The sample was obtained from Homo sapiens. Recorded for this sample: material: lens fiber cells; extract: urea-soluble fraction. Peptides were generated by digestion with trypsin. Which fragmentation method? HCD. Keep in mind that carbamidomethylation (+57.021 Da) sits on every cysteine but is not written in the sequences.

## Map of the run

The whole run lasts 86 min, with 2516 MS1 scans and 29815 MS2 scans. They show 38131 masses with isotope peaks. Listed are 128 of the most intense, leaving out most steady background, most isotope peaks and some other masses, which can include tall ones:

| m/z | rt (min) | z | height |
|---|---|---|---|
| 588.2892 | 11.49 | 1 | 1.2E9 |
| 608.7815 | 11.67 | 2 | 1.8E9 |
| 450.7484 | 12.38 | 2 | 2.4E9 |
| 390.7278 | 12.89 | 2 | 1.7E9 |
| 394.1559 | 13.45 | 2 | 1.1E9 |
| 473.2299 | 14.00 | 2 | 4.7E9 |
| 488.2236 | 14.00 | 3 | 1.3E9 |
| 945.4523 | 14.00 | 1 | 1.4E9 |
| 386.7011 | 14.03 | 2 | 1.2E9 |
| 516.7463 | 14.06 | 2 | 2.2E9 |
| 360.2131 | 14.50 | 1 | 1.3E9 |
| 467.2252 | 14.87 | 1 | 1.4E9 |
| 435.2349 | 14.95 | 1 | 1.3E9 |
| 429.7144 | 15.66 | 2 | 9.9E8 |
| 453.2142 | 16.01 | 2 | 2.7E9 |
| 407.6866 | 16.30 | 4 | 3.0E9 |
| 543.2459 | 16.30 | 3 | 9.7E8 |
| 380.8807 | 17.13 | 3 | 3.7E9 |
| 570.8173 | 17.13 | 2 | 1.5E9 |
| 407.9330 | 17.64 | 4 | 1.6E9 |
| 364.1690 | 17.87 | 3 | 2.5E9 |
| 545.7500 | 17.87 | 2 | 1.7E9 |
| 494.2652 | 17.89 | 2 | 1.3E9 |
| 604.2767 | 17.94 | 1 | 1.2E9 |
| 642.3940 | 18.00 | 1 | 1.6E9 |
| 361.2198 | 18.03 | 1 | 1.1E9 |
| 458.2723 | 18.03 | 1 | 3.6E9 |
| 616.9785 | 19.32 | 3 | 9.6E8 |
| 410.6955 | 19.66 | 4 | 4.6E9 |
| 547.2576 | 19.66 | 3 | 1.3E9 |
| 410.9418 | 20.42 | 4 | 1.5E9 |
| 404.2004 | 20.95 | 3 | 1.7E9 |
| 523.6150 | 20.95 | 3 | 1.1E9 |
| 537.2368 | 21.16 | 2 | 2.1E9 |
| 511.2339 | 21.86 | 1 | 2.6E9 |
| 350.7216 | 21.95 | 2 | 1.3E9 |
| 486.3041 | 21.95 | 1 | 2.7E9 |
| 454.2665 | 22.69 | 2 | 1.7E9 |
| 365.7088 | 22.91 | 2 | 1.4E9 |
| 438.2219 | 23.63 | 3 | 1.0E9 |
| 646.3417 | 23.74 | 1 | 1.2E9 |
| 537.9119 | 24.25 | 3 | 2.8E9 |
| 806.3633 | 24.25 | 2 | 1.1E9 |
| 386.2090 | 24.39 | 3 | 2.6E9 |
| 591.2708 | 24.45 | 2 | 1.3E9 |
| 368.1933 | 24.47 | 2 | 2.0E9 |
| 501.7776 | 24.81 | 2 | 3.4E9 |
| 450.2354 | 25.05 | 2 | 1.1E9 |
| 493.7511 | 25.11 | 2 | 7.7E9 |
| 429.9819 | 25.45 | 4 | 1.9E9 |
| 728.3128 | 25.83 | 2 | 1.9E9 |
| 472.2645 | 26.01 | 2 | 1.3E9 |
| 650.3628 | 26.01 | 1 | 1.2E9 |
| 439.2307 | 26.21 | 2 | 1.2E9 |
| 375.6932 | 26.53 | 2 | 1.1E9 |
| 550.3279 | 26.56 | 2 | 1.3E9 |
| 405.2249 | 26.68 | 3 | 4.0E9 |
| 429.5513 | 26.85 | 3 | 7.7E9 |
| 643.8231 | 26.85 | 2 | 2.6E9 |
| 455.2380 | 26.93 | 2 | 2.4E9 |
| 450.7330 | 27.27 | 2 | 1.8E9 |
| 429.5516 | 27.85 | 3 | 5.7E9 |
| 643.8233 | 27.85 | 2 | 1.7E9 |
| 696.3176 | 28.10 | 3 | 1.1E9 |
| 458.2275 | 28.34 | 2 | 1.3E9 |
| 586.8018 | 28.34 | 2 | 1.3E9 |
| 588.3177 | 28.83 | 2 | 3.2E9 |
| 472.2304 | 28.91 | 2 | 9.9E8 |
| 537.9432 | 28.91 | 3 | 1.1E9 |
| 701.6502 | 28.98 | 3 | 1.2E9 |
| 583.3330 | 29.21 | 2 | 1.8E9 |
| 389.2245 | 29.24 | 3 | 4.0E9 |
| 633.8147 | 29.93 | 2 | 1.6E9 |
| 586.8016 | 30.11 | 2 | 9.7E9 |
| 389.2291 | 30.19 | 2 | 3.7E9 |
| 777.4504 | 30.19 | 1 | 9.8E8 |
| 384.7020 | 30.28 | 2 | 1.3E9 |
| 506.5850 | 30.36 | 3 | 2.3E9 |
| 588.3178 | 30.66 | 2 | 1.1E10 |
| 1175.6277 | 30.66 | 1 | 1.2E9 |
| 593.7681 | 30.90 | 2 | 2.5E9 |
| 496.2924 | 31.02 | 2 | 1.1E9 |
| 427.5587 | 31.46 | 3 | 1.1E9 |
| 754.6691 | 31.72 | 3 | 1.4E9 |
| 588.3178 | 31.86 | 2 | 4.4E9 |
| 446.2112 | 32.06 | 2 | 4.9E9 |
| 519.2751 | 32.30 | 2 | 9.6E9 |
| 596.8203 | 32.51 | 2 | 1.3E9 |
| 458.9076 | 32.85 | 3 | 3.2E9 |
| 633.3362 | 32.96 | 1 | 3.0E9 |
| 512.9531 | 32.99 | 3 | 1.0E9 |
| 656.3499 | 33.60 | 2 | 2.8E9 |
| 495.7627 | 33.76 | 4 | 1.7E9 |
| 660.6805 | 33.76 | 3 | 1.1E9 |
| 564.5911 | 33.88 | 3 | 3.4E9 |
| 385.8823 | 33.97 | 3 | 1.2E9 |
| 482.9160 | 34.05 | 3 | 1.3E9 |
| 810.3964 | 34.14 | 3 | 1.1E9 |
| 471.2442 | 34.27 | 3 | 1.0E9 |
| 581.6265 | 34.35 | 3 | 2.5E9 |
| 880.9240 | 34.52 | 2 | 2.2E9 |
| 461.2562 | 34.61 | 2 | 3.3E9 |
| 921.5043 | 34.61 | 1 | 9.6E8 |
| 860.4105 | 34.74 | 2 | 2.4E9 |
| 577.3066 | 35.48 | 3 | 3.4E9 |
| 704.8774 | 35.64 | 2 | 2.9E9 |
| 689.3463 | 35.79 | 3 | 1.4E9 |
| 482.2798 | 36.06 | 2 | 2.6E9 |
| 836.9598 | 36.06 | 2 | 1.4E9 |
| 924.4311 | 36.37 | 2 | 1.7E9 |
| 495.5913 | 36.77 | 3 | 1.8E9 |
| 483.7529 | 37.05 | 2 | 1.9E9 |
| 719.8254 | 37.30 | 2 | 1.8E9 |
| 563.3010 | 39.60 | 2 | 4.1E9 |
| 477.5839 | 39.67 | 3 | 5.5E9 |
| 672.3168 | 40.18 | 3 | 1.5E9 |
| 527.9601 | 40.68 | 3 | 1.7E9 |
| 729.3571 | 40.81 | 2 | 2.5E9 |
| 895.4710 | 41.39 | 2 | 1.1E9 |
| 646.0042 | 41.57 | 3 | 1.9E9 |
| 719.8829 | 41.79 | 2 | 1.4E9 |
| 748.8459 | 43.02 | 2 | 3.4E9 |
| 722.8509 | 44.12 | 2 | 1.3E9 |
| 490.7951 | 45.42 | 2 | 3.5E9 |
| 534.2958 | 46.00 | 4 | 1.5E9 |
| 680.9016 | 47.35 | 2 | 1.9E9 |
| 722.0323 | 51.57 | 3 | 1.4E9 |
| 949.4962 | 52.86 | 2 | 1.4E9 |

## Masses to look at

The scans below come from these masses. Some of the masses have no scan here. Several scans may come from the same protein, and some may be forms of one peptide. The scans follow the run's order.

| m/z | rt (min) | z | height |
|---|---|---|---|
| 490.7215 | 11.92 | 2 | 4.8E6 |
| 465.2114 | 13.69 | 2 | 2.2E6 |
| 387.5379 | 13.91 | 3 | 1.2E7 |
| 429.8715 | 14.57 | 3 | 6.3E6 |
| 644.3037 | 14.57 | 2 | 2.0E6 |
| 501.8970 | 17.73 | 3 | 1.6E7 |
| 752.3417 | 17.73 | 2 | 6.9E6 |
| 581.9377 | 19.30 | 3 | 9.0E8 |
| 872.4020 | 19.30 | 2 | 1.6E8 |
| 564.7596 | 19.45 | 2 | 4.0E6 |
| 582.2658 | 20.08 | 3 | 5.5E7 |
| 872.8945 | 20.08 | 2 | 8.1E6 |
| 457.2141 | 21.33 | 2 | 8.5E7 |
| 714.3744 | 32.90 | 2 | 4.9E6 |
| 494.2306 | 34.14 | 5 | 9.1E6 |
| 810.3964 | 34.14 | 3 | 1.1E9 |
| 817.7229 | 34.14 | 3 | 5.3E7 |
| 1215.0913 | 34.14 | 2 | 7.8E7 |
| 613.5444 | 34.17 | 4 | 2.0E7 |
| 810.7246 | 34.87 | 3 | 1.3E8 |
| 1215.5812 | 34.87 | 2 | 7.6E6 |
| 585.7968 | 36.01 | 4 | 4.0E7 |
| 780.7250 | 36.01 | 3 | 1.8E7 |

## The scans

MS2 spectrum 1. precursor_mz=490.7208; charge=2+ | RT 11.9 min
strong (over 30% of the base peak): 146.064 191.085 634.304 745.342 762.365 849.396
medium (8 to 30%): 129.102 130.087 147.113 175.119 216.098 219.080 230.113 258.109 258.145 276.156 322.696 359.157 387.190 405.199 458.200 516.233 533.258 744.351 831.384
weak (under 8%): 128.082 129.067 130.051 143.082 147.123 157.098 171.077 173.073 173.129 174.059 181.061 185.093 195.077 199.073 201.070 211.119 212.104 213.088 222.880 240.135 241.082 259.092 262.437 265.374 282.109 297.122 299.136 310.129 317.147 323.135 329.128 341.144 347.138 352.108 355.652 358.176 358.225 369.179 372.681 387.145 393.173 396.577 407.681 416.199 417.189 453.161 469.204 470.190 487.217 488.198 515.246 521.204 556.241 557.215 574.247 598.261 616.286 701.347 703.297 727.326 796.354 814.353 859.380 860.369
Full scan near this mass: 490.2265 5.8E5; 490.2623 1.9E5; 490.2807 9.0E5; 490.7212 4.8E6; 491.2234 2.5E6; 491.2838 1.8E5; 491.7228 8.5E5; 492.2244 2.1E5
Ion assignments: 129.102 y1-H2O+; 130.087 y1-NH3+; 147.113 y1+; 191.085 a2+; 201.070 b2-H2O+; 212.104 internal QT-H2O; 216.098 internal SQ; 219.080 b2+; 230.113 internal QT; 241.082 internal EE-H2O; 258.109 internal QE; 258.145 y2-H2O+; 259.092 internal EE; 276.156 y2+; 299.136 internal SQT-H2O; 317.147 internal SQT; 329.128 b3-H2O+; 341.144 internal TQE-H2O; 347.138 b3+; 358.176 internal QTQ; 359.157 internal TQE; 372.681 y6-H2O++; 387.190 y3-H2O+; 405.199 y3+; 416.199 y7-H2O++; 487.217 internal QTQE; 488.198 internal TQEE; 515.246 y4-H2O+; 516.233 y4-NH3+; 533.258 y4+; 634.304 y5+; 744.351 y6-H2O+; 745.342 y6-NH3+; 762.365 y6+; 831.384 y7-H2O+; 849.396 y7+
What it could be:
#1 MSQTQEEK | 99%
Source protein: Phakinin (BFSP2, Q13515)

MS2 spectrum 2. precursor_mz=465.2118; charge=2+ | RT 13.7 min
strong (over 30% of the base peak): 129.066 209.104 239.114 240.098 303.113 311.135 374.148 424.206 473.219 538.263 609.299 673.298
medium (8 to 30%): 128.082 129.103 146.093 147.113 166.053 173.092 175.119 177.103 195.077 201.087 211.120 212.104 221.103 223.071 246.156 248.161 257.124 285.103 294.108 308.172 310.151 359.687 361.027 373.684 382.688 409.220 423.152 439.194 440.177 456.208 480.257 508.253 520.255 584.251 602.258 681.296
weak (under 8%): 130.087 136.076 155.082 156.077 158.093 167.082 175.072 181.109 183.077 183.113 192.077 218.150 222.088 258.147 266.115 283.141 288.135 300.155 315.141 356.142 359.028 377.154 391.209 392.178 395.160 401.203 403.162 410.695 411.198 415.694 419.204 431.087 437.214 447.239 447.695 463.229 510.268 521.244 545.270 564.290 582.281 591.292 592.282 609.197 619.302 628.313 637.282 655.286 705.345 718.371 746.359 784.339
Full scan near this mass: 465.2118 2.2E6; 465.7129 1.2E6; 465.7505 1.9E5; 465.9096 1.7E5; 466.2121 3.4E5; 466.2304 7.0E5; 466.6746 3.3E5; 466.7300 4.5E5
Ion assignments: 166.053 y1+; 173.092 internal AE-CO; 181.109 internal AH-CO; 183.077 internal AE-H2O; 201.087 internal AE; 209.104 internal AH; 239.114 b2-H2O+; 240.098 b2-NH3+; 257.124 b2+; 285.103 y2-H2O+; 300.155 internal AEV; 303.113 y2+; 308.172 internal VAH; 310.151 b3-H2O+; 311.135 b3-NH3+; 373.684 b7-H2O++; 374.148 y3+; 382.688 b7++; 392.178 y7-H2O++; 409.220 y4-CH4SO+; 437.214 internal EVAH; 439.194 b4-H2O+; 440.177 b4-NH3+; 456.208 p-H2O++; 473.219 y4+; 538.263 b5-H2O+; 584.251 y5-H2O+; 602.258 y5+; 609.299 b6-H2O+; 655.286 y6-H2O+; 673.298 y6+; 746.359 b7-H2O+
What it could be:
#1 QQAEVAHM[+15.9949] | 99%
Source protein: Phakinin (BFSP2, Q13515)

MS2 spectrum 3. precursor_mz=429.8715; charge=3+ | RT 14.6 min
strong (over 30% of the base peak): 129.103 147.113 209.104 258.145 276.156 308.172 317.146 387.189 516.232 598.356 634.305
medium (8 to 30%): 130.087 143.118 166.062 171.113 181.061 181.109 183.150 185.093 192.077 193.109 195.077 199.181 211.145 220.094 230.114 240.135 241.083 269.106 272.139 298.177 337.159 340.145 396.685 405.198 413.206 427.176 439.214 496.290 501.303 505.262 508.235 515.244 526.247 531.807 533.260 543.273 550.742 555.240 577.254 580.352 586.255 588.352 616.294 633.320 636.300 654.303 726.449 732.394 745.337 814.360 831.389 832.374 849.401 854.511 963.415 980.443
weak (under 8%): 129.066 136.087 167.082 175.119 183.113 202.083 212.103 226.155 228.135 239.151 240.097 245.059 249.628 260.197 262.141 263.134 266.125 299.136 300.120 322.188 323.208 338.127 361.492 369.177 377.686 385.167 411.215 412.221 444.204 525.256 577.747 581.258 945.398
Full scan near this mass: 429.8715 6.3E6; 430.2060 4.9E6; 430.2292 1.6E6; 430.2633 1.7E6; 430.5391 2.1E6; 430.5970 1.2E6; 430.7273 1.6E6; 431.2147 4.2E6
Relative to scan 1, the neutral mass is about 307.17 Da heavier. The peaks in common include that scan's y1+, y2+, y3+, y4+, y5+ and y7+. Moved by the same mass: scan 1's b2+ to 526.247 (b5+ here), b3+ to 654.303 (b6+ here).
Ion assignments: 129.103 y1-H2O+; 130.087 y1-NH3+; 143.118 a2+; 147.113 y1+; 171.113 b2+; 258.145 y2-H2O+; 276.156 y2+; 299.136 internal SQT-H2O; 308.172 b3+; 317.146 internal SQT; 340.145 internal AHM; 369.177 b7-H2O++; 387.189 y3-H2O+; 405.198 y3+; 411.215 a4+; 427.176 internal AHMS; 439.214 b4+; 508.235 b5-H2O+; 515.244 y4-H2O+; 516.232 y4-NH3+; 526.247 b5+; 533.260 y4+; 550.742 y9-NH3++; 586.255 y10-NH3++; 616.294 y5-H2O+; 634.305 y5+; 636.300 b6-H2O+; 654.303 b6+; 745.337 y6-NH3+; 831.389 y7-H2O+; 832.374 y7-NH3+; 849.401 y7+; 963.415 y8-NH3+; 980.443 y8+
What it could be:
#1 VAHMSQTQEEK | 99%
Source protein: Phakinin (BFSP2, Q13515)

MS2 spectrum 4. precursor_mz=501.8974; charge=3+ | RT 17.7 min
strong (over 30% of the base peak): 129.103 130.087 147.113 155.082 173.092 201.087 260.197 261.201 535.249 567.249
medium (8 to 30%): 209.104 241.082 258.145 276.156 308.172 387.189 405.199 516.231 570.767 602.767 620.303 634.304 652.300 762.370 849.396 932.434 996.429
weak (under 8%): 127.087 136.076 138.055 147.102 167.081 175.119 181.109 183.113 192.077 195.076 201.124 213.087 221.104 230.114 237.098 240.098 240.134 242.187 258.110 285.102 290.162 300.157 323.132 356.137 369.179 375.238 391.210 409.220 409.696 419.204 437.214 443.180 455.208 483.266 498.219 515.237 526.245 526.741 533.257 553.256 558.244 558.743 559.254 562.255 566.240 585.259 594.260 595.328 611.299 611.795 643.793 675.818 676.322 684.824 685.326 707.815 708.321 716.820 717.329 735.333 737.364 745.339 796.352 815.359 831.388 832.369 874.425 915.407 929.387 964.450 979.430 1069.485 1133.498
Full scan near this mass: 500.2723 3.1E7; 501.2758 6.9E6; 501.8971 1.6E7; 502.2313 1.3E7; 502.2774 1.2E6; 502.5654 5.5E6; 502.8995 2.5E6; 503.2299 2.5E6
Compared with scan 3, this peptide measures about 216.08 Da heavier. The peaks in common include that scan's y1+, y2+, y3+, y4+, y5+ and y7+.
Ion assignments: 129.103 y1-H2O+; 130.087 y1-NH3+; 147.113 y1+; 173.092 a2+; 181.109 internal AH-CO; 201.087 b2+; 209.104 internal AH; 230.114 internal QT; 240.098 internal QE-H2O; 258.110 internal QE; 258.145 y2-H2O+; 276.156 y2+; 285.102 internal HM[+15.9949]; 300.157 b3+; 308.172 internal VAH; 356.137 internal AHM[+15.9949]; 387.189 y3-H2O+; 405.199 y3+; 437.214 internal EVAH; 455.208 internal VAHM[+15.9949]; 516.231 y4-NH3+; 533.257 y4+; 535.249 y9-CH4SO++; 558.244 y9-H2O++; 567.249 y9++; 570.767 y10-CH4SO++; 594.260 y10-NH3++; 602.767 y10++; 620.303 y11-CH4SO++; 634.304 y5+; 643.793 y11-NH3++; 652.300 y11++; 684.824 y12-CH4SO++; 707.815 y12-H2O++; 708.321 y12-H2O++ iso1; 716.820 y12++; 745.339 y6-NH3+; 762.370 y6+; 831.388 y7-H2O+; 832.369 y7-NH3+; 849.396 y7+; 932.434 y8-CH4SO+; 996.429 y8+; 1069.485 y9-CH4SO+; 1133.498 y9+
What it could be:
#1 AEVAHM[+15.9949]SQTQEEK | 99%
Source protein: Phakinin (BFSP2, Q13515)

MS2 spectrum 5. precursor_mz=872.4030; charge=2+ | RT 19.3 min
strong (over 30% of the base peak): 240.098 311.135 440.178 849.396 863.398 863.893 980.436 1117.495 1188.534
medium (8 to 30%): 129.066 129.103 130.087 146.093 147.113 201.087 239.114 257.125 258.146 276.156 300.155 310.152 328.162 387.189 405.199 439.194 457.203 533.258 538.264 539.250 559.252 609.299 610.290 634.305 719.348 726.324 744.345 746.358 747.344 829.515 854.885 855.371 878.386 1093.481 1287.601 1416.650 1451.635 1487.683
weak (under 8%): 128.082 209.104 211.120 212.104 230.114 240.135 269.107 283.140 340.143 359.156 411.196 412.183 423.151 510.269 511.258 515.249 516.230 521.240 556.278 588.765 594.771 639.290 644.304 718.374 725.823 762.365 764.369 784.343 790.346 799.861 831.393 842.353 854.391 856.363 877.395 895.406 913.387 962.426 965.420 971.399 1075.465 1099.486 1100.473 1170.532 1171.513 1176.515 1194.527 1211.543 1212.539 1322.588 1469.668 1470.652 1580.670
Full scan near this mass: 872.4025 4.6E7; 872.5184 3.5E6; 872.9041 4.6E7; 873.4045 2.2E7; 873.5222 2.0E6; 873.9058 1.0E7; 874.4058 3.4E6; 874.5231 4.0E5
Against scan 3, the neutral mass is about 456.20 Da heavier. Shared peaks include that scan's y1+, y2+, y3+, y4+, y5+, y7+ and y8+. Shifted by that mass: that scan's b3+ to 764.369 (b7+ here), b4+ to 895.406 (b8+ here).
Ion assignments: 129.103 y1-H2O+; 130.087 y1-NH3+; 147.113 y1+; 201.087 internal AE; 209.104 internal AH; 212.104 internal QT-H2O; 230.114 internal QT; 239.114 b2-H2O+; 240.098 b2-NH3+; 257.125 b2+; 258.146 y2-H2O+; 269.107 internal HM; 276.156 y2+; 300.155 internal AEV; 310.152 b3-H2O+; 311.135 b3-NH3+; 328.162 b3+; 340.143 internal AHM; 359.156 internal TQE; 387.189 y3-H2O+; 405.199 y3+; 439.194 b4-H2O+; 440.178 b4-NH3+; 457.203 b4+; 515.249 y4-H2O+; 516.230 y4-NH3+; 533.258 y4+; 538.264 b5-H2O+; 539.250 b5-NH3+; 556.278 b5+; 559.252 y9++; 594.771 y10++; 609.299 b6-H2O+; 610.290 b6-NH3+; 634.305 y5+; 644.304 y11++; 725.823 b13-H2O++; 726.324 b13-H2O++ iso1; 744.345 y13++; 746.358 b7-H2O+; 747.344 b7-NH3+; 762.365 y6+; 764.369 b7+; 790.346 b14-H2O++; 799.861 y14-NH3++; 831.393 y7-H2O+; 849.396 y7+; 863.398 p-H2O++; 863.893 p-NH3++; 877.395 b8-H2O+; 878.386 b8-NH3+; 895.406 b8+; 962.426 y8-H2O+; 965.420 b9-NH3+; 980.436 y8+; 1093.481 b10-NH3+; 1099.486 y9-H2O+; 1100.473 y9-NH3+; 1117.495 y9+; 1170.532 y10-H2O+; 1171.513 y10-NH3+; 1188.534 y10+; 1194.527 b11-NH3+; 1211.543 b11+; 1212.539 b11+ iso1; 1287.601 y11+; 1322.588 b12-NH3+; 1416.650 y12+; 1451.635 b13-NH3+; 1469.668 y13-H2O+; 1470.652 y13-NH3+; 1487.683 y13+; 1580.670 b14-NH3+
What it could be:
#1 QQAEVAHMSQTQEEK | 99%
Source protein: Phakinin (BFSP2, Q13515)

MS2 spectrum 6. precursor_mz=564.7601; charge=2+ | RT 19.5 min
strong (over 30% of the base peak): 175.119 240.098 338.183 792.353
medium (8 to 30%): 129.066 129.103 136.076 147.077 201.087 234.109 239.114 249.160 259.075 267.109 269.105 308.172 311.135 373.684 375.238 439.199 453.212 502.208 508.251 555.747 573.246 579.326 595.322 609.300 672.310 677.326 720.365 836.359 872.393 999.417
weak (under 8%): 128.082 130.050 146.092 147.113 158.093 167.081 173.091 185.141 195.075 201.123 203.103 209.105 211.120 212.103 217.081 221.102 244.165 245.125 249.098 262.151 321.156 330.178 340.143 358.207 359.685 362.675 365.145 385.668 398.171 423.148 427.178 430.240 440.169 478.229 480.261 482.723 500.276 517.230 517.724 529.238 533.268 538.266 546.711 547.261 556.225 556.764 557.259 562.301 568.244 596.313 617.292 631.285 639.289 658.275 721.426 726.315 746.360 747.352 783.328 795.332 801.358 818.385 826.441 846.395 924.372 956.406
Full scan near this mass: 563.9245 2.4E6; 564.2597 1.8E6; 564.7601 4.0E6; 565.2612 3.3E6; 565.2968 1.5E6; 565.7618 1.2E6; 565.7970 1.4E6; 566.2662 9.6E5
Compared with scan 5, this peptide measures about 615.29 Da lighter. Shifted by that mass: scan 5's y6+ to 147.077 (y1+ here), y7+ to 234.109 (y2+ here), y8+ to 365.145 (y3+ here), y9+ to 502.208 (y4+ here), y10+ to 573.246 (y5+ here).
Ion assignments: 129.066 y1-H2O+; 130.050 y1-NH3+; 147.077 y1+; 217.081 y2-NH3+; 234.109 y2+; 239.114 b2-H2O+; 240.098 b2-NH3+; 308.172 internal VAH; 311.135 b3-NH3+; 340.143 internal AHM; 365.145 y3+; 373.684 b7-H2O++; 427.178 internal AHMS; 482.723 b9-H2O++; 502.208 y4+; 538.266 b5-H2O+; 573.246 y5+; 609.300 b6-H2O+; 672.310 y6+; 746.360 b7-H2O+; 801.358 y7+; 872.393 y8+
What it could be:
#1 QQAEVAHMSQ | 99%
Source protein: Phakinin (BFSP2, Q13515)

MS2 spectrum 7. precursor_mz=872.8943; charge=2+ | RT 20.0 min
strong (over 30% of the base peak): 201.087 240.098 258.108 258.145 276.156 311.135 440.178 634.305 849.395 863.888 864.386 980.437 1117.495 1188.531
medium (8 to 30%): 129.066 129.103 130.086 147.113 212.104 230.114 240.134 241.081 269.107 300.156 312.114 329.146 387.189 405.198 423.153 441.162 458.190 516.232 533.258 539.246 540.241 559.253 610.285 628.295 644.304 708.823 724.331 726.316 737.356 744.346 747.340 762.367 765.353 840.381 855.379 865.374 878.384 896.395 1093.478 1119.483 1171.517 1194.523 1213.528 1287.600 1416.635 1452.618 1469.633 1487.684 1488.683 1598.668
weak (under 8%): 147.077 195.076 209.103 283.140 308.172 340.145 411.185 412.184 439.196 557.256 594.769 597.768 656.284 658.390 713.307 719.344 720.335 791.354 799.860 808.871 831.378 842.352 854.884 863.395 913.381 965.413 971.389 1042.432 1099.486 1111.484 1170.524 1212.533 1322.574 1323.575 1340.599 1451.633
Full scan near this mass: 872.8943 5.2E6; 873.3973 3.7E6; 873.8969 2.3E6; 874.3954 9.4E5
Relative to scan 5, this peptide measures about 0.98 Da heavier. Recurring here: scan 5's y9++, y10+, y10++, y11+, y11++, y12+, y13+ and y13++. Moved by the same mass: scan 5's b2+ to 258.108, b3+ to 329.146, b4+ to 458.190, b5+ to 557.256, b7+ to 765.353.
Ion assignments: 129.103 y1-H2O+; 130.086 y1-NH3+; 147.113 y1+; 201.087 internal Q[+0.9840]A; 209.103 internal AH; 230.114 a2+; 240.098 b2-H2O+; 241.081 b2-NH3+; 258.108 b2+; 258.145 y2-H2O+; 269.107 internal HM; 276.156 y2+; 300.156 internal AEV; 308.172 internal VAH; 311.135 b3-H2O+; 329.146 b3+; 340.145 internal AHM; 387.189 y3-H2O+; 405.198 y3+; 440.178 b4-H2O+; 441.162 b4-NH3+; 458.190 b4+; 516.232 y4-NH3+; 533.258 y4+; 539.246 b5-H2O+; 557.256 b5+; 559.253 y9++; 594.769 y10++; 597.768 b11-H2O++; 610.285 b6-H2O+; 628.295 b6+; 634.305 y5+; 644.304 y11++; 708.823 y12++; 726.316 b13-H2O++; 737.356 a7+; 744.346 y13++; 747.340 b7-H2O+; 762.367 y6+; 765.353 b7+; 799.860 y14-H2O++; 808.871 y14++; 831.378 y7-H2O+; 849.395 y7+; 863.888 p-H2O++; 864.386 p-NH3++; 878.384 b8-H2O+; 896.395 b8+; 965.413 b9-H2O+; 980.437 y8+; 1093.478 b10-H2O+; 1099.486 y9-H2O+; 1111.484 b10+; 1117.495 y9+; 1170.524 y10-H2O+; 1171.517 y10-NH3+; 1188.531 y10+; 1194.523 b11-H2O+; 1212.533 b11+; 1213.528 b11+ iso1; 1287.600 y11+; 1322.574 b12-H2O+; 1323.575 b12-NH3+; 1340.599 b12+; 1416.635 y12+; 1451.633 b13-H2O+; 1452.618 b13-NH3+; 1469.633 b13+; 1487.684 y13+; 1488.683 y13+ iso1; 1598.668 b14+
What it could be:
#1 QQ[+0.9840]AEVAHMSQTQEEK | 85%
#2 Q[+0.9840]QAEVAHMSQTQEEK | 10%
Source protein: Phakinin (BFSP2, Q13515)

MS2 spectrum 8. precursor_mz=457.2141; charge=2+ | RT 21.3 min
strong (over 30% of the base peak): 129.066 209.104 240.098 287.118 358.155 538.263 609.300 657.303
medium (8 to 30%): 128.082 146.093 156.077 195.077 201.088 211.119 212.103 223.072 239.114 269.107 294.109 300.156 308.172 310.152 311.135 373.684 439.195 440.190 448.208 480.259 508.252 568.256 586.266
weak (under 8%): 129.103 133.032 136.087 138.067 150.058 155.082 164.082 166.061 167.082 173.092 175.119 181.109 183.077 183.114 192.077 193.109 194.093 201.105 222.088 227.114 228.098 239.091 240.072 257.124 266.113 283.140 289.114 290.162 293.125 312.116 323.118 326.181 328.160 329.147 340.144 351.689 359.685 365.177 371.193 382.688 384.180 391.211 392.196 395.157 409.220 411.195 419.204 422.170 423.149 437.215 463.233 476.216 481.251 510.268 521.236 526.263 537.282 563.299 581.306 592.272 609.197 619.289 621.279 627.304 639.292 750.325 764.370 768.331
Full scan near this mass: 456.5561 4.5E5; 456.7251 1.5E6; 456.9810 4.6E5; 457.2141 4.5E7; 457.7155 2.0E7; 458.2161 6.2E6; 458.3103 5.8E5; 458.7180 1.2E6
Compared with scan 2, the neutral mass is about 16.00 Da lighter. Recurring here: that scan's b2+ and b7++. Shifted by that mass: that scan's y1+ to 150.058, y2+ to 287.118, y3+ to 358.155, y5+ to 586.266, y6+ to 657.303.
Ion assignments: 150.058 y1+; 173.092 internal AE-CO; 181.109 internal AH-CO; 183.077 internal AE-H2O; 201.088 internal AE; 209.104 internal AH; 239.114 b2-H2O+; 240.098 b2-NH3+; 257.124 b2+; 269.107 y2-H2O+; 287.118 y2+; 300.156 internal AEV; 308.172 internal VAH; 310.152 b3-H2O+; 311.135 b3-NH3+; 328.160 b3+; 329.147 internal QAE; 340.144 y3-H2O+; 358.155 y3+; 371.193 internal AEVA; 373.684 b7-H2O++; 382.688 b7++; 384.180 y7-H2O++; 437.215 internal EVAH; 439.195 b4-H2O+; 448.208 p-H2O++; 538.263 b5-H2O+; 568.256 y5-H2O+; 586.266 y5+; 609.300 b6-H2O+; 627.304 b6+; 639.292 y6-H2O+; 657.303 y6+; 764.370 b7+; 768.331 y7-NH3+
What it could be:
#1 QQAEVAHM | 95%
Source protein: Phakinin (BFSP2, Q13515)

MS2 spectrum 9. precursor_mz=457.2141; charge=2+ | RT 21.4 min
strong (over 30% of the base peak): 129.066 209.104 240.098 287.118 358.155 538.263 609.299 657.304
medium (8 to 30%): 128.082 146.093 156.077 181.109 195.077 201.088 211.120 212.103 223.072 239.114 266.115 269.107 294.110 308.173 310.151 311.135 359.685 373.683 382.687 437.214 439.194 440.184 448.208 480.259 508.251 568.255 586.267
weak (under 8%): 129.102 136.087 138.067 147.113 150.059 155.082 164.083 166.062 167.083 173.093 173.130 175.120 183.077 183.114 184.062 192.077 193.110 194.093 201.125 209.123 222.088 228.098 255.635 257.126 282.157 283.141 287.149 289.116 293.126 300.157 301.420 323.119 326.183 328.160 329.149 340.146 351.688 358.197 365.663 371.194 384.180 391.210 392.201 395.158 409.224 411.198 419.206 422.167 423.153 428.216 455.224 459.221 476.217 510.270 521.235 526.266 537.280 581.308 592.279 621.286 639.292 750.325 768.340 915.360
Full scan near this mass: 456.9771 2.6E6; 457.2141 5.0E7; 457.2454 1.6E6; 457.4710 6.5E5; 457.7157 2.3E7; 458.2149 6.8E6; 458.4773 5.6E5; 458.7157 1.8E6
The same precursor as scan 8 and at about the same time. The peaks in common include that scan's b2+, b3+, b7++, y1+, y2+, y3+, y5+ and y6+.
Ion assignments: 150.059 y1+; 173.093 internal AE-CO; 181.109 internal AH-CO; 183.077 internal AE-H2O; 201.088 internal AE; 209.104 internal AH; 239.114 b2-H2O+; 240.098 b2-NH3+; 257.126 b2+; 269.107 y2-H2O+; 287.118 y2+; 300.157 internal AEV; 308.173 internal VAH; 310.151 b3-H2O+; 311.135 b3-NH3+; 328.160 b3+; 329.149 y6++; 340.146 y3-H2O+; 358.155 y3+; 371.194 internal AEVA; 373.683 b7-H2O++; 382.687 b7++; 384.180 y7-H2O++; 428.216 internal QAEV; 437.214 internal EVAH; 439.194 b4-H2O+; 440.184 b4-NH3+; 448.208 p-H2O++; 538.263 b5-H2O+; 568.255 y5-H2O+; 586.267 y5+; 609.299 b6-H2O+; 639.292 y6-H2O+; 657.304 y6+; 768.340 y7-NH3+
What it could be:
#1 QQAEVAHM | 95%
Source protein: Phakinin (BFSP2, Q13515)

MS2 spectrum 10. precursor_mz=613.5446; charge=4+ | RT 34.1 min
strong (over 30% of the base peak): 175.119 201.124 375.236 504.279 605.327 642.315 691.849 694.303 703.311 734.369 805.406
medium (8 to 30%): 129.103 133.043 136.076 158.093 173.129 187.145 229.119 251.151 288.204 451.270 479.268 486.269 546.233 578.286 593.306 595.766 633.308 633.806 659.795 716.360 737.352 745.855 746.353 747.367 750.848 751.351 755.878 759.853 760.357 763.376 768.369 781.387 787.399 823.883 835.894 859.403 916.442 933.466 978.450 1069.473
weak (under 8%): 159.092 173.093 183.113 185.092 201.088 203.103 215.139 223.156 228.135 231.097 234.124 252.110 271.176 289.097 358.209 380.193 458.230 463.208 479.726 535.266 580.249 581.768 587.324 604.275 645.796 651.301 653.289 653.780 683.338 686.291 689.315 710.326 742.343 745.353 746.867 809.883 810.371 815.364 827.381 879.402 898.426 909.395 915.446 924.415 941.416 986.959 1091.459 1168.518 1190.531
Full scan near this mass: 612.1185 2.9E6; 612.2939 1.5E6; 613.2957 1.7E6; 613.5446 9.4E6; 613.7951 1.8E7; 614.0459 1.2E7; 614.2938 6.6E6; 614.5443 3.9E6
Ion assignments: none
What it could be: unassigned

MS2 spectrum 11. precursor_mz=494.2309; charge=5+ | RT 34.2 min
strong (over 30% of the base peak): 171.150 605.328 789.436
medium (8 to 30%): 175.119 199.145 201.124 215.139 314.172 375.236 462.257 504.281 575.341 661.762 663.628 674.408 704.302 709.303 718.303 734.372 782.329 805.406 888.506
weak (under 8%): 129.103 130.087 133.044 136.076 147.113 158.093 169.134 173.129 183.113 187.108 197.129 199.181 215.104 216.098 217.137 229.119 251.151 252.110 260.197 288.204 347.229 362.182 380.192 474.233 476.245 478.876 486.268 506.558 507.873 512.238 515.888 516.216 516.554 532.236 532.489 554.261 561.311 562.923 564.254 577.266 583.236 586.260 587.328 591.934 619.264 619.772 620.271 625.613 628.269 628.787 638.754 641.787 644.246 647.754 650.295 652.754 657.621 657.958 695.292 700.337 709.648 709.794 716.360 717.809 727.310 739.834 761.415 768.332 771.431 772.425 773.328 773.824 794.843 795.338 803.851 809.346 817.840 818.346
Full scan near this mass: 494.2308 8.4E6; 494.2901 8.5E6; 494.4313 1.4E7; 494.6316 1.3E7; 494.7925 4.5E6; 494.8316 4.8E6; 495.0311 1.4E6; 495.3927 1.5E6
Ion assignments: none
What it could be: not identified

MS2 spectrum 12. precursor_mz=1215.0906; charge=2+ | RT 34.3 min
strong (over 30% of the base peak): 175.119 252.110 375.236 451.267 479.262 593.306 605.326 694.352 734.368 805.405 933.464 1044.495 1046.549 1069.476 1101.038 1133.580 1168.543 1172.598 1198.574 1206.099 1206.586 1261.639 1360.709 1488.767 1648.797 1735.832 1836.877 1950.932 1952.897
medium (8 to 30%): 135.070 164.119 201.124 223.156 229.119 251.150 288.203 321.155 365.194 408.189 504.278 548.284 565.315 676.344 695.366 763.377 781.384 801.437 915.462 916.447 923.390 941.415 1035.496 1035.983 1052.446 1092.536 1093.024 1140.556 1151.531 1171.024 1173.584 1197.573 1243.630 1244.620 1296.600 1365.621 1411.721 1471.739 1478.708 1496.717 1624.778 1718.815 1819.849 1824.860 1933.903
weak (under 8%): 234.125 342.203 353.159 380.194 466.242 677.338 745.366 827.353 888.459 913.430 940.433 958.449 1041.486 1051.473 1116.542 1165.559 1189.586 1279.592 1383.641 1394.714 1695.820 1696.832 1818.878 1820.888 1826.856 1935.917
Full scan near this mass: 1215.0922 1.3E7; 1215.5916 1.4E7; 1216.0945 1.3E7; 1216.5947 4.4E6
Ion assignments: 175.119 y1+; 201.124 a2+; 223.156 internal LH-CO; 229.119 b2+; 251.150 internal LH; 252.110 internal HN; 288.203 y2+; 342.203 b3+; 353.159 internal HNT; 365.194 internal LHN; 375.236 y3+; 380.194 internal ELH; 451.267 a4+; 466.242 internal LHNT; 479.262 b4+; 504.278 y4+; 593.306 b5+; 605.326 y5+; 676.344 b6-H2O+; 694.352 b6+; 734.368 y6+; 763.377 b7-H2O+; 781.384 b7+; 805.405 y7+; 915.462 y8-H2O+; 916.447 y8-NH3+; 933.464 y8+; 941.415 b8+; 1035.496 y18-H2O++; 1035.983 y18-NH3++; 1041.486 a9+; 1044.495 y18++; 1046.549 y9+; 1051.473 b9-H2O+; 1052.446 b9-NH3+; 1069.476 b9+; 1101.038 y19++; 1133.580 y10+; 1165.559 y20++; 1168.543 b10+; 1206.586 p-NH3++; 1243.630 y11-H2O+; 1244.620 y11-NH3+; 1261.639 y11+; 1296.600 b11+; 1360.709 y12+; 1365.621 b12-H2O+; 1383.641 b12+; 1471.739 y13-NH3+; 1478.708 b13-H2O+; 1488.767 y13+; 1496.717 b13+; 1624.778 b14+; 1648.797 y14+; 1695.820 b15+; 1696.832 b15+ iso1; 1718.815 y15-NH3+; 1735.832 y15+; 1818.878 y16-H2O+; 1819.849 y16-NH3+; 1824.860 b16+; 1836.877 y16+; 1933.903 y17-NH3+; 1950.932 y17+
What it could be:
#1 VELHNTSCQVQSLQAETESLR | 99%
Source protein: Phakinin (BFSP2, Q13515)

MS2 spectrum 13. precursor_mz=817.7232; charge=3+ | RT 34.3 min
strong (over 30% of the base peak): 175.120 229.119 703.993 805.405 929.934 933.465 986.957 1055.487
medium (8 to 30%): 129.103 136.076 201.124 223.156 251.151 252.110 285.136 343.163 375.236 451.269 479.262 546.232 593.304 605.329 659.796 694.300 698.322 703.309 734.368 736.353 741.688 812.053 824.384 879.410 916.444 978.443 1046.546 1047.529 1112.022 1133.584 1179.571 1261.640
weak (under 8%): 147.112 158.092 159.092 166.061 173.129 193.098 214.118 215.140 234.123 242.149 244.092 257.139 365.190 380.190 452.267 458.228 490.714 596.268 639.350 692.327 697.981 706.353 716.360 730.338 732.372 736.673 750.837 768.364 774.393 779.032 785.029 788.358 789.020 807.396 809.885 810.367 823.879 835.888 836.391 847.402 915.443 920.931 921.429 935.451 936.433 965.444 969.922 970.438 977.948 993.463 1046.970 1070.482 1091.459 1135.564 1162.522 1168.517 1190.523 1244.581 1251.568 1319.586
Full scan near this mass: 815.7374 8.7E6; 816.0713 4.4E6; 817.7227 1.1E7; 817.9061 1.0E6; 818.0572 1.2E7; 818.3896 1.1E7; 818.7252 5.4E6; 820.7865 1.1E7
Ion assignments: none
What it could be: unidentified

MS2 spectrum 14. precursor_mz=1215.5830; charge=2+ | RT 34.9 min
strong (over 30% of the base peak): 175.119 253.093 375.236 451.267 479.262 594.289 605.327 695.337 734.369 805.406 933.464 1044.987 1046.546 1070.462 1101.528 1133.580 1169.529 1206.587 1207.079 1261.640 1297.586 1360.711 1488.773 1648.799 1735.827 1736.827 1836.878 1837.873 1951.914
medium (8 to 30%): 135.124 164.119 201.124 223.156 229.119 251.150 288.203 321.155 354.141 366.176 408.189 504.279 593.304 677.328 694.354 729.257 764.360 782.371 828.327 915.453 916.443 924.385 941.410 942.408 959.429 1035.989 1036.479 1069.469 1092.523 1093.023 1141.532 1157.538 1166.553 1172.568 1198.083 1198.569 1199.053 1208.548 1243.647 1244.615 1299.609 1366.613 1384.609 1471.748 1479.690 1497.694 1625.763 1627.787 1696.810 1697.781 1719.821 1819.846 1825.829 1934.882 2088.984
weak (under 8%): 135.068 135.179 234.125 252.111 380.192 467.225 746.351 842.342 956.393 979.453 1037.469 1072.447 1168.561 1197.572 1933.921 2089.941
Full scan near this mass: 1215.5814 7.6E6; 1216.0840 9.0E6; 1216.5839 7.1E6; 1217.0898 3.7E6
Compared with scan 12, the neutral mass is about 0.98 Da heavier. Recurring here: that scan's y9+, y10+, y11+, y12+, y13+, y14+, y15+ and y16+. Moved by the same mass: scan 12's b5+ to 594.289, b6+ to 695.337, b7+ to 782.371, b8+ to 942.408, b9+ to 1070.462.
Ion assignments: 175.119 y1+; 201.124 a2+; 223.156 internal LH-CO; 229.119 b2+; 251.150 internal LH; 253.093 internal HN[+0.9840]; 288.203 y2+; 354.141 internal HN[+0.9840]T; 366.176 internal LHN[+0.9840]; 375.236 y3+; 380.192 internal ELH; 451.267 a4+; 467.225 internal LHN[+0.9840]T; 479.262 b4+; 504.279 y4+; 594.289 b5+; 605.327 y5+; 677.328 b6-H2O+; 695.337 b6+; 734.369 y6+; 764.360 b7-H2O+; 782.371 b7+; 805.406 y7+; 915.453 y8-H2O+; 916.443 y8-NH3+; 924.385 b8-H2O+; 933.464 y8+; 942.408 b8+; 1035.989 y18-H2O++; 1036.479 y18-NH3++; 1044.987 y18++; 1046.546 y9+; 1070.462 b9+; 1092.523 y19-H2O++; 1093.023 y19-NH3++; 1101.528 y19++; 1133.580 y10+; 1141.532 a10+; 1157.538 y20-NH3++; 1169.529 b10+; 1206.587 p-H2O++; 1207.079 p-NH3++; 1244.615 y11-NH3+; 1261.640 y11+; 1297.586 b11+; 1360.711 y12+; 1366.613 b12-H2O+; 1384.609 b12+; 1471.748 y13-NH3+; 1479.690 b13-H2O+; 1488.773 y13+; 1497.694 b13+; 1625.763 b14+; 1648.799 y14+; 1696.810 b15+; 1735.827 y15+; 1736.827 y15+ iso1; 1819.846 y16-NH3+; 1825.829 b16+; 1836.878 y16+; 1837.873 y16+ iso1; 1934.882 y17-NH3+; 1951.914 y17+
What it could be:
#1 VELHN[+0.9840]TSCQVQSLQAETESLR | 90%
Source protein: Phakinin (BFSP2, Q13515)

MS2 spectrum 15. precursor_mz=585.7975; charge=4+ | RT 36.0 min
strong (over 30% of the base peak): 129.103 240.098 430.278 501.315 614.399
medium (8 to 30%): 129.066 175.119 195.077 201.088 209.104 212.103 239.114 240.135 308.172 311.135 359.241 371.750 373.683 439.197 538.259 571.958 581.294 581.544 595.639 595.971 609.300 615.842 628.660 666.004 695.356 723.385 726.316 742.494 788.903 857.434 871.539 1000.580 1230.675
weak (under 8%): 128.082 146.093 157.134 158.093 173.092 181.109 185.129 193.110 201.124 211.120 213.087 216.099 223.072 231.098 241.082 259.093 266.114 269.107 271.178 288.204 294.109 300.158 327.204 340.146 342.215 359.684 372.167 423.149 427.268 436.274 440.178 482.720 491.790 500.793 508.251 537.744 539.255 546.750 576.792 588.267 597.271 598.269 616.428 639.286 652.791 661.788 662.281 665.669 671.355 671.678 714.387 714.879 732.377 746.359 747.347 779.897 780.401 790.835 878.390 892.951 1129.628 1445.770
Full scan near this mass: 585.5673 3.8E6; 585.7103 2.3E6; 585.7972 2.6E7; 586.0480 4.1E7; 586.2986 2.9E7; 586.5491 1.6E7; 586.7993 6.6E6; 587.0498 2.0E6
Relative to scan 7, the neutral mass is about 595.39 Da heavier. Shifted by that mass: that scan's y1+ to 742.494 (y7+ here), y2+ to 871.539 (y8+ here), y3+ to 1000.580 (y9+ here).
Ion assignments: 157.134 internal LA-CO; 158.093 y1-NH3+; 173.092 internal AE-CO; 175.119 y1+; 181.109 internal AH-CO; 185.129 internal LA; 201.088 internal AE; 209.104 internal AH; 213.087 internal TQ[+0.9840]-H2O; 216.099 internal SQ; 231.098 internal TQ[+0.9840]; 239.114 b2-H2O+; 240.098 b2-NH3+; 241.082 internal Q[+0.9840]E-H2O; 259.093 internal Q[+0.9840]E; 269.107 internal HM; 271.178 y2-NH3+; 288.204 y2+; 300.158 internal AEV; 308.172 internal VAH; 311.135 b3-NH3+; 327.204 internal LAAA; 340.146 internal AHM; 342.215 y3-NH3+; 359.241 y3+; 371.750 y7++; 373.683 b7-H2O++; 427.268 y8-H2O++; 430.278 y4+; 436.274 y8++; 439.197 b4-H2O+; 440.178 b4-NH3+; 482.720 b9-H2O++; 491.790 y9-H2O++; 500.793 y9++; 501.315 y5+; 538.259 b5-H2O+; 546.750 b10-H2O++; 571.958 y15+++; 581.294 p-H2O++++; 581.544 p-NH3++++; 595.639 y16+++; 595.971 y16+++ iso1; 597.271 b11-H2O++; 609.300 b6-H2O+; 614.399 y6+; 615.842 y11++; 628.660 y17+++; 661.788 b12-H2O++; 662.281 b12-NH3++; 671.355 y12-NH3++; 671.678 y18+++; 695.356 y19+++; 714.387 y13-H2O++; 714.879 y13-NH3++; 723.385 y13++; 726.316 b13-H2O++; 742.494 y7+; 746.359 b7-H2O+; 747.347 b7-NH3+; 779.897 y14-H2O++; 780.401 y14-H2O++ iso1; 788.903 y14++; 790.835 b14-H2O++; 857.434 y15++; 871.539 y8+; 878.390 b8-NH3+; 892.951 y16++; 1000.580 y9+; 1129.628 y10+; 1230.675 y11+; 1445.770 y13+
What it could be:
#1 QQAEVAHMSQTQ[+0.9840]EEKLAAALR | 98%
Source protein: Phakinin (BFSP2, Q13515)

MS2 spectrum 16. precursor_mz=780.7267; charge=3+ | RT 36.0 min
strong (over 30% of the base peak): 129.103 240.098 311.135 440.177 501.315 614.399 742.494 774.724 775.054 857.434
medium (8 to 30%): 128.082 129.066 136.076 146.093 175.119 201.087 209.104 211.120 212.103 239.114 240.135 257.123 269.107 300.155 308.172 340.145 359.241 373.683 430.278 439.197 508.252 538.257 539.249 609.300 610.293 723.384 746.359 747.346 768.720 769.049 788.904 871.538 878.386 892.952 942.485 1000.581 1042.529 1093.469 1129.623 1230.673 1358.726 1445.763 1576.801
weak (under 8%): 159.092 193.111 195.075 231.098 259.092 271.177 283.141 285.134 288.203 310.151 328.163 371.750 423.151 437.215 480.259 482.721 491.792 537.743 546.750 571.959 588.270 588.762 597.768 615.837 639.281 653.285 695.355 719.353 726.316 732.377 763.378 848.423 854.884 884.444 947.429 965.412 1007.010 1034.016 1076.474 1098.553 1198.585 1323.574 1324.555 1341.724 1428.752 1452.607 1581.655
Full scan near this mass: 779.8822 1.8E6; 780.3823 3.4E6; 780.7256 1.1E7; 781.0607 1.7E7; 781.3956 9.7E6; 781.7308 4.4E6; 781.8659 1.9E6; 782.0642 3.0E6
The same neutral mass as scan 15, in a different charge state and at about the same time. The peaks in common include that scan's y11+, y11++, y13+, y13++, y14++, y15++, y16++ and y19+++.
Ion assignments: 175.119 y1+; 201.087 internal AE; 209.104 internal AH; 231.098 internal TQ[+0.9840]; 239.114 b2-H2O+; 240.098 b2-NH3+; 257.123 b2+; 259.092 internal Q[+0.9840]E; 269.107 internal HM; 271.177 y2-NH3+; 288.203 y2+; 300.155 internal AEV; 308.172 internal VAH; 310.151 b3-H2O+; 311.135 b3-NH3+; 328.163 b3+; 340.145 internal AHM; 359.241 y3+; 371.750 y7++; 373.683 b7-H2O++; 430.278 y4+; 437.215 internal EVAH; 439.197 b4-H2O+; 440.177 b4-NH3+; 482.721 b9-H2O++; 491.792 y9-H2O++; 501.315 y5+; 539.249 b5-NH3+; 546.750 b10-H2O++; 597.768 b11-NH3++; 609.300 b6-H2O+; 614.399 y6+; 615.837 y11++; 695.355 y19+++; 723.384 y13++; 726.316 b13-H2O++; 742.494 y7+; 746.359 b7-H2O+; 747.346 b7-NH3+; 774.724 p-H2O+++; 775.054 p-NH3+++; 788.904 y14++; 848.423 y15-H2O++; 854.884 b15-H2O++; 857.434 y15++; 871.538 y8+; 878.386 b8-NH3+; 884.444 y16-NH3++; 892.952 y16++; 942.485 y17++; 947.429 b17-NH3++; 965.412 b9-NH3+; 1000.581 y9+; 1007.010 y18++; 1034.016 y19-NH3++; 1042.529 y19++; 1093.469 b10-NH3+; 1129.623 y10+; 1230.673 y11+; 1323.574 b12-NH3+; 1358.726 y12+; 1445.763 y13+; 1452.607 b13-NH3+; 1576.801 y14+; 1581.655 b14-NH3+
What it could be:
#1 QQAEVAHMSQTQ[+0.9840]EEKLAAALR | 99%
Source protein: Phakinin (BFSP2, Q13515)

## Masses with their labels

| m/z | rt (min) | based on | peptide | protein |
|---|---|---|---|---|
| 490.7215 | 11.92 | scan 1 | MSQTQEEK | BFSP2 |
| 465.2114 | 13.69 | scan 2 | QQAEVAHM[+15.9949] | BFSP2 |
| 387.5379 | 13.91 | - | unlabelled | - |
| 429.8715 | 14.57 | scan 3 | VAHMSQTQEEK | BFSP2 |
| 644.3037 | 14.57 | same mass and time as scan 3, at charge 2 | VAHMSQTQEEK | BFSP2 |
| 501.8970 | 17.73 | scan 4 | AEVAHM[+15.9949]SQTQEEK | BFSP2 |
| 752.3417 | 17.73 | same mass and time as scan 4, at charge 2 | AEVAHM[+15.9949]SQTQEEK | BFSP2 |
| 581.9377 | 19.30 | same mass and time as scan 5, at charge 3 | QQAEVAHMSQTQEEK | BFSP2 |
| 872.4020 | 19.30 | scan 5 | QQAEVAHMSQTQEEK | BFSP2 |
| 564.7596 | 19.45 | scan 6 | QQAEVAHMSQ | BFSP2 |
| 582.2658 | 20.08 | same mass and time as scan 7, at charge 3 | QQ[+0.9840]AEVAHMSQTQEEK (site uncertain) | BFSP2 |
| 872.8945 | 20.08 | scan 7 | QQ[+0.9840]AEVAHMSQTQEEK (site uncertain) | BFSP2 |
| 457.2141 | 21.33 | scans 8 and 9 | QQAEVAHM | BFSP2 |
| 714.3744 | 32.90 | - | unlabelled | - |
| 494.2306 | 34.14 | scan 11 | unlabelled | - |
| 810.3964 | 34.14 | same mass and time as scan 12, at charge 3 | VELHNTSCQVQSLQAETESLR | BFSP2 |
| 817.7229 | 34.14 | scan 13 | unlabelled | - |
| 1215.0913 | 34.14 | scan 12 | VELHNTSCQVQSLQAETESLR | BFSP2 |
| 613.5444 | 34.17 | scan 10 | unlabelled | - |
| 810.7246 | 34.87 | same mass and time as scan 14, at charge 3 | VELHN[+0.9840]TSCQVQSLQAETESLR | BFSP2 |
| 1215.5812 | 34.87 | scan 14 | VELHN[+0.9840]TSCQVQSLQAETESLR | BFSP2 |
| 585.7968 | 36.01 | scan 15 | QQAEVAHMSQTQ[+0.9840]EEKLAAALR | BFSP2 |
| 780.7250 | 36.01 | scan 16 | QQAEVAHMSQTQ[+0.9840]EEKLAAALR | BFSP2 |

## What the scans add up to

- Scans 1, 2, 3, 4, 5, 6, 7, 8, 9, 12, 14, 15 and 16: 8 peptides of Phakinin (BFSP2, Q13515). These scans cover residues 298-339 of its 415 residues.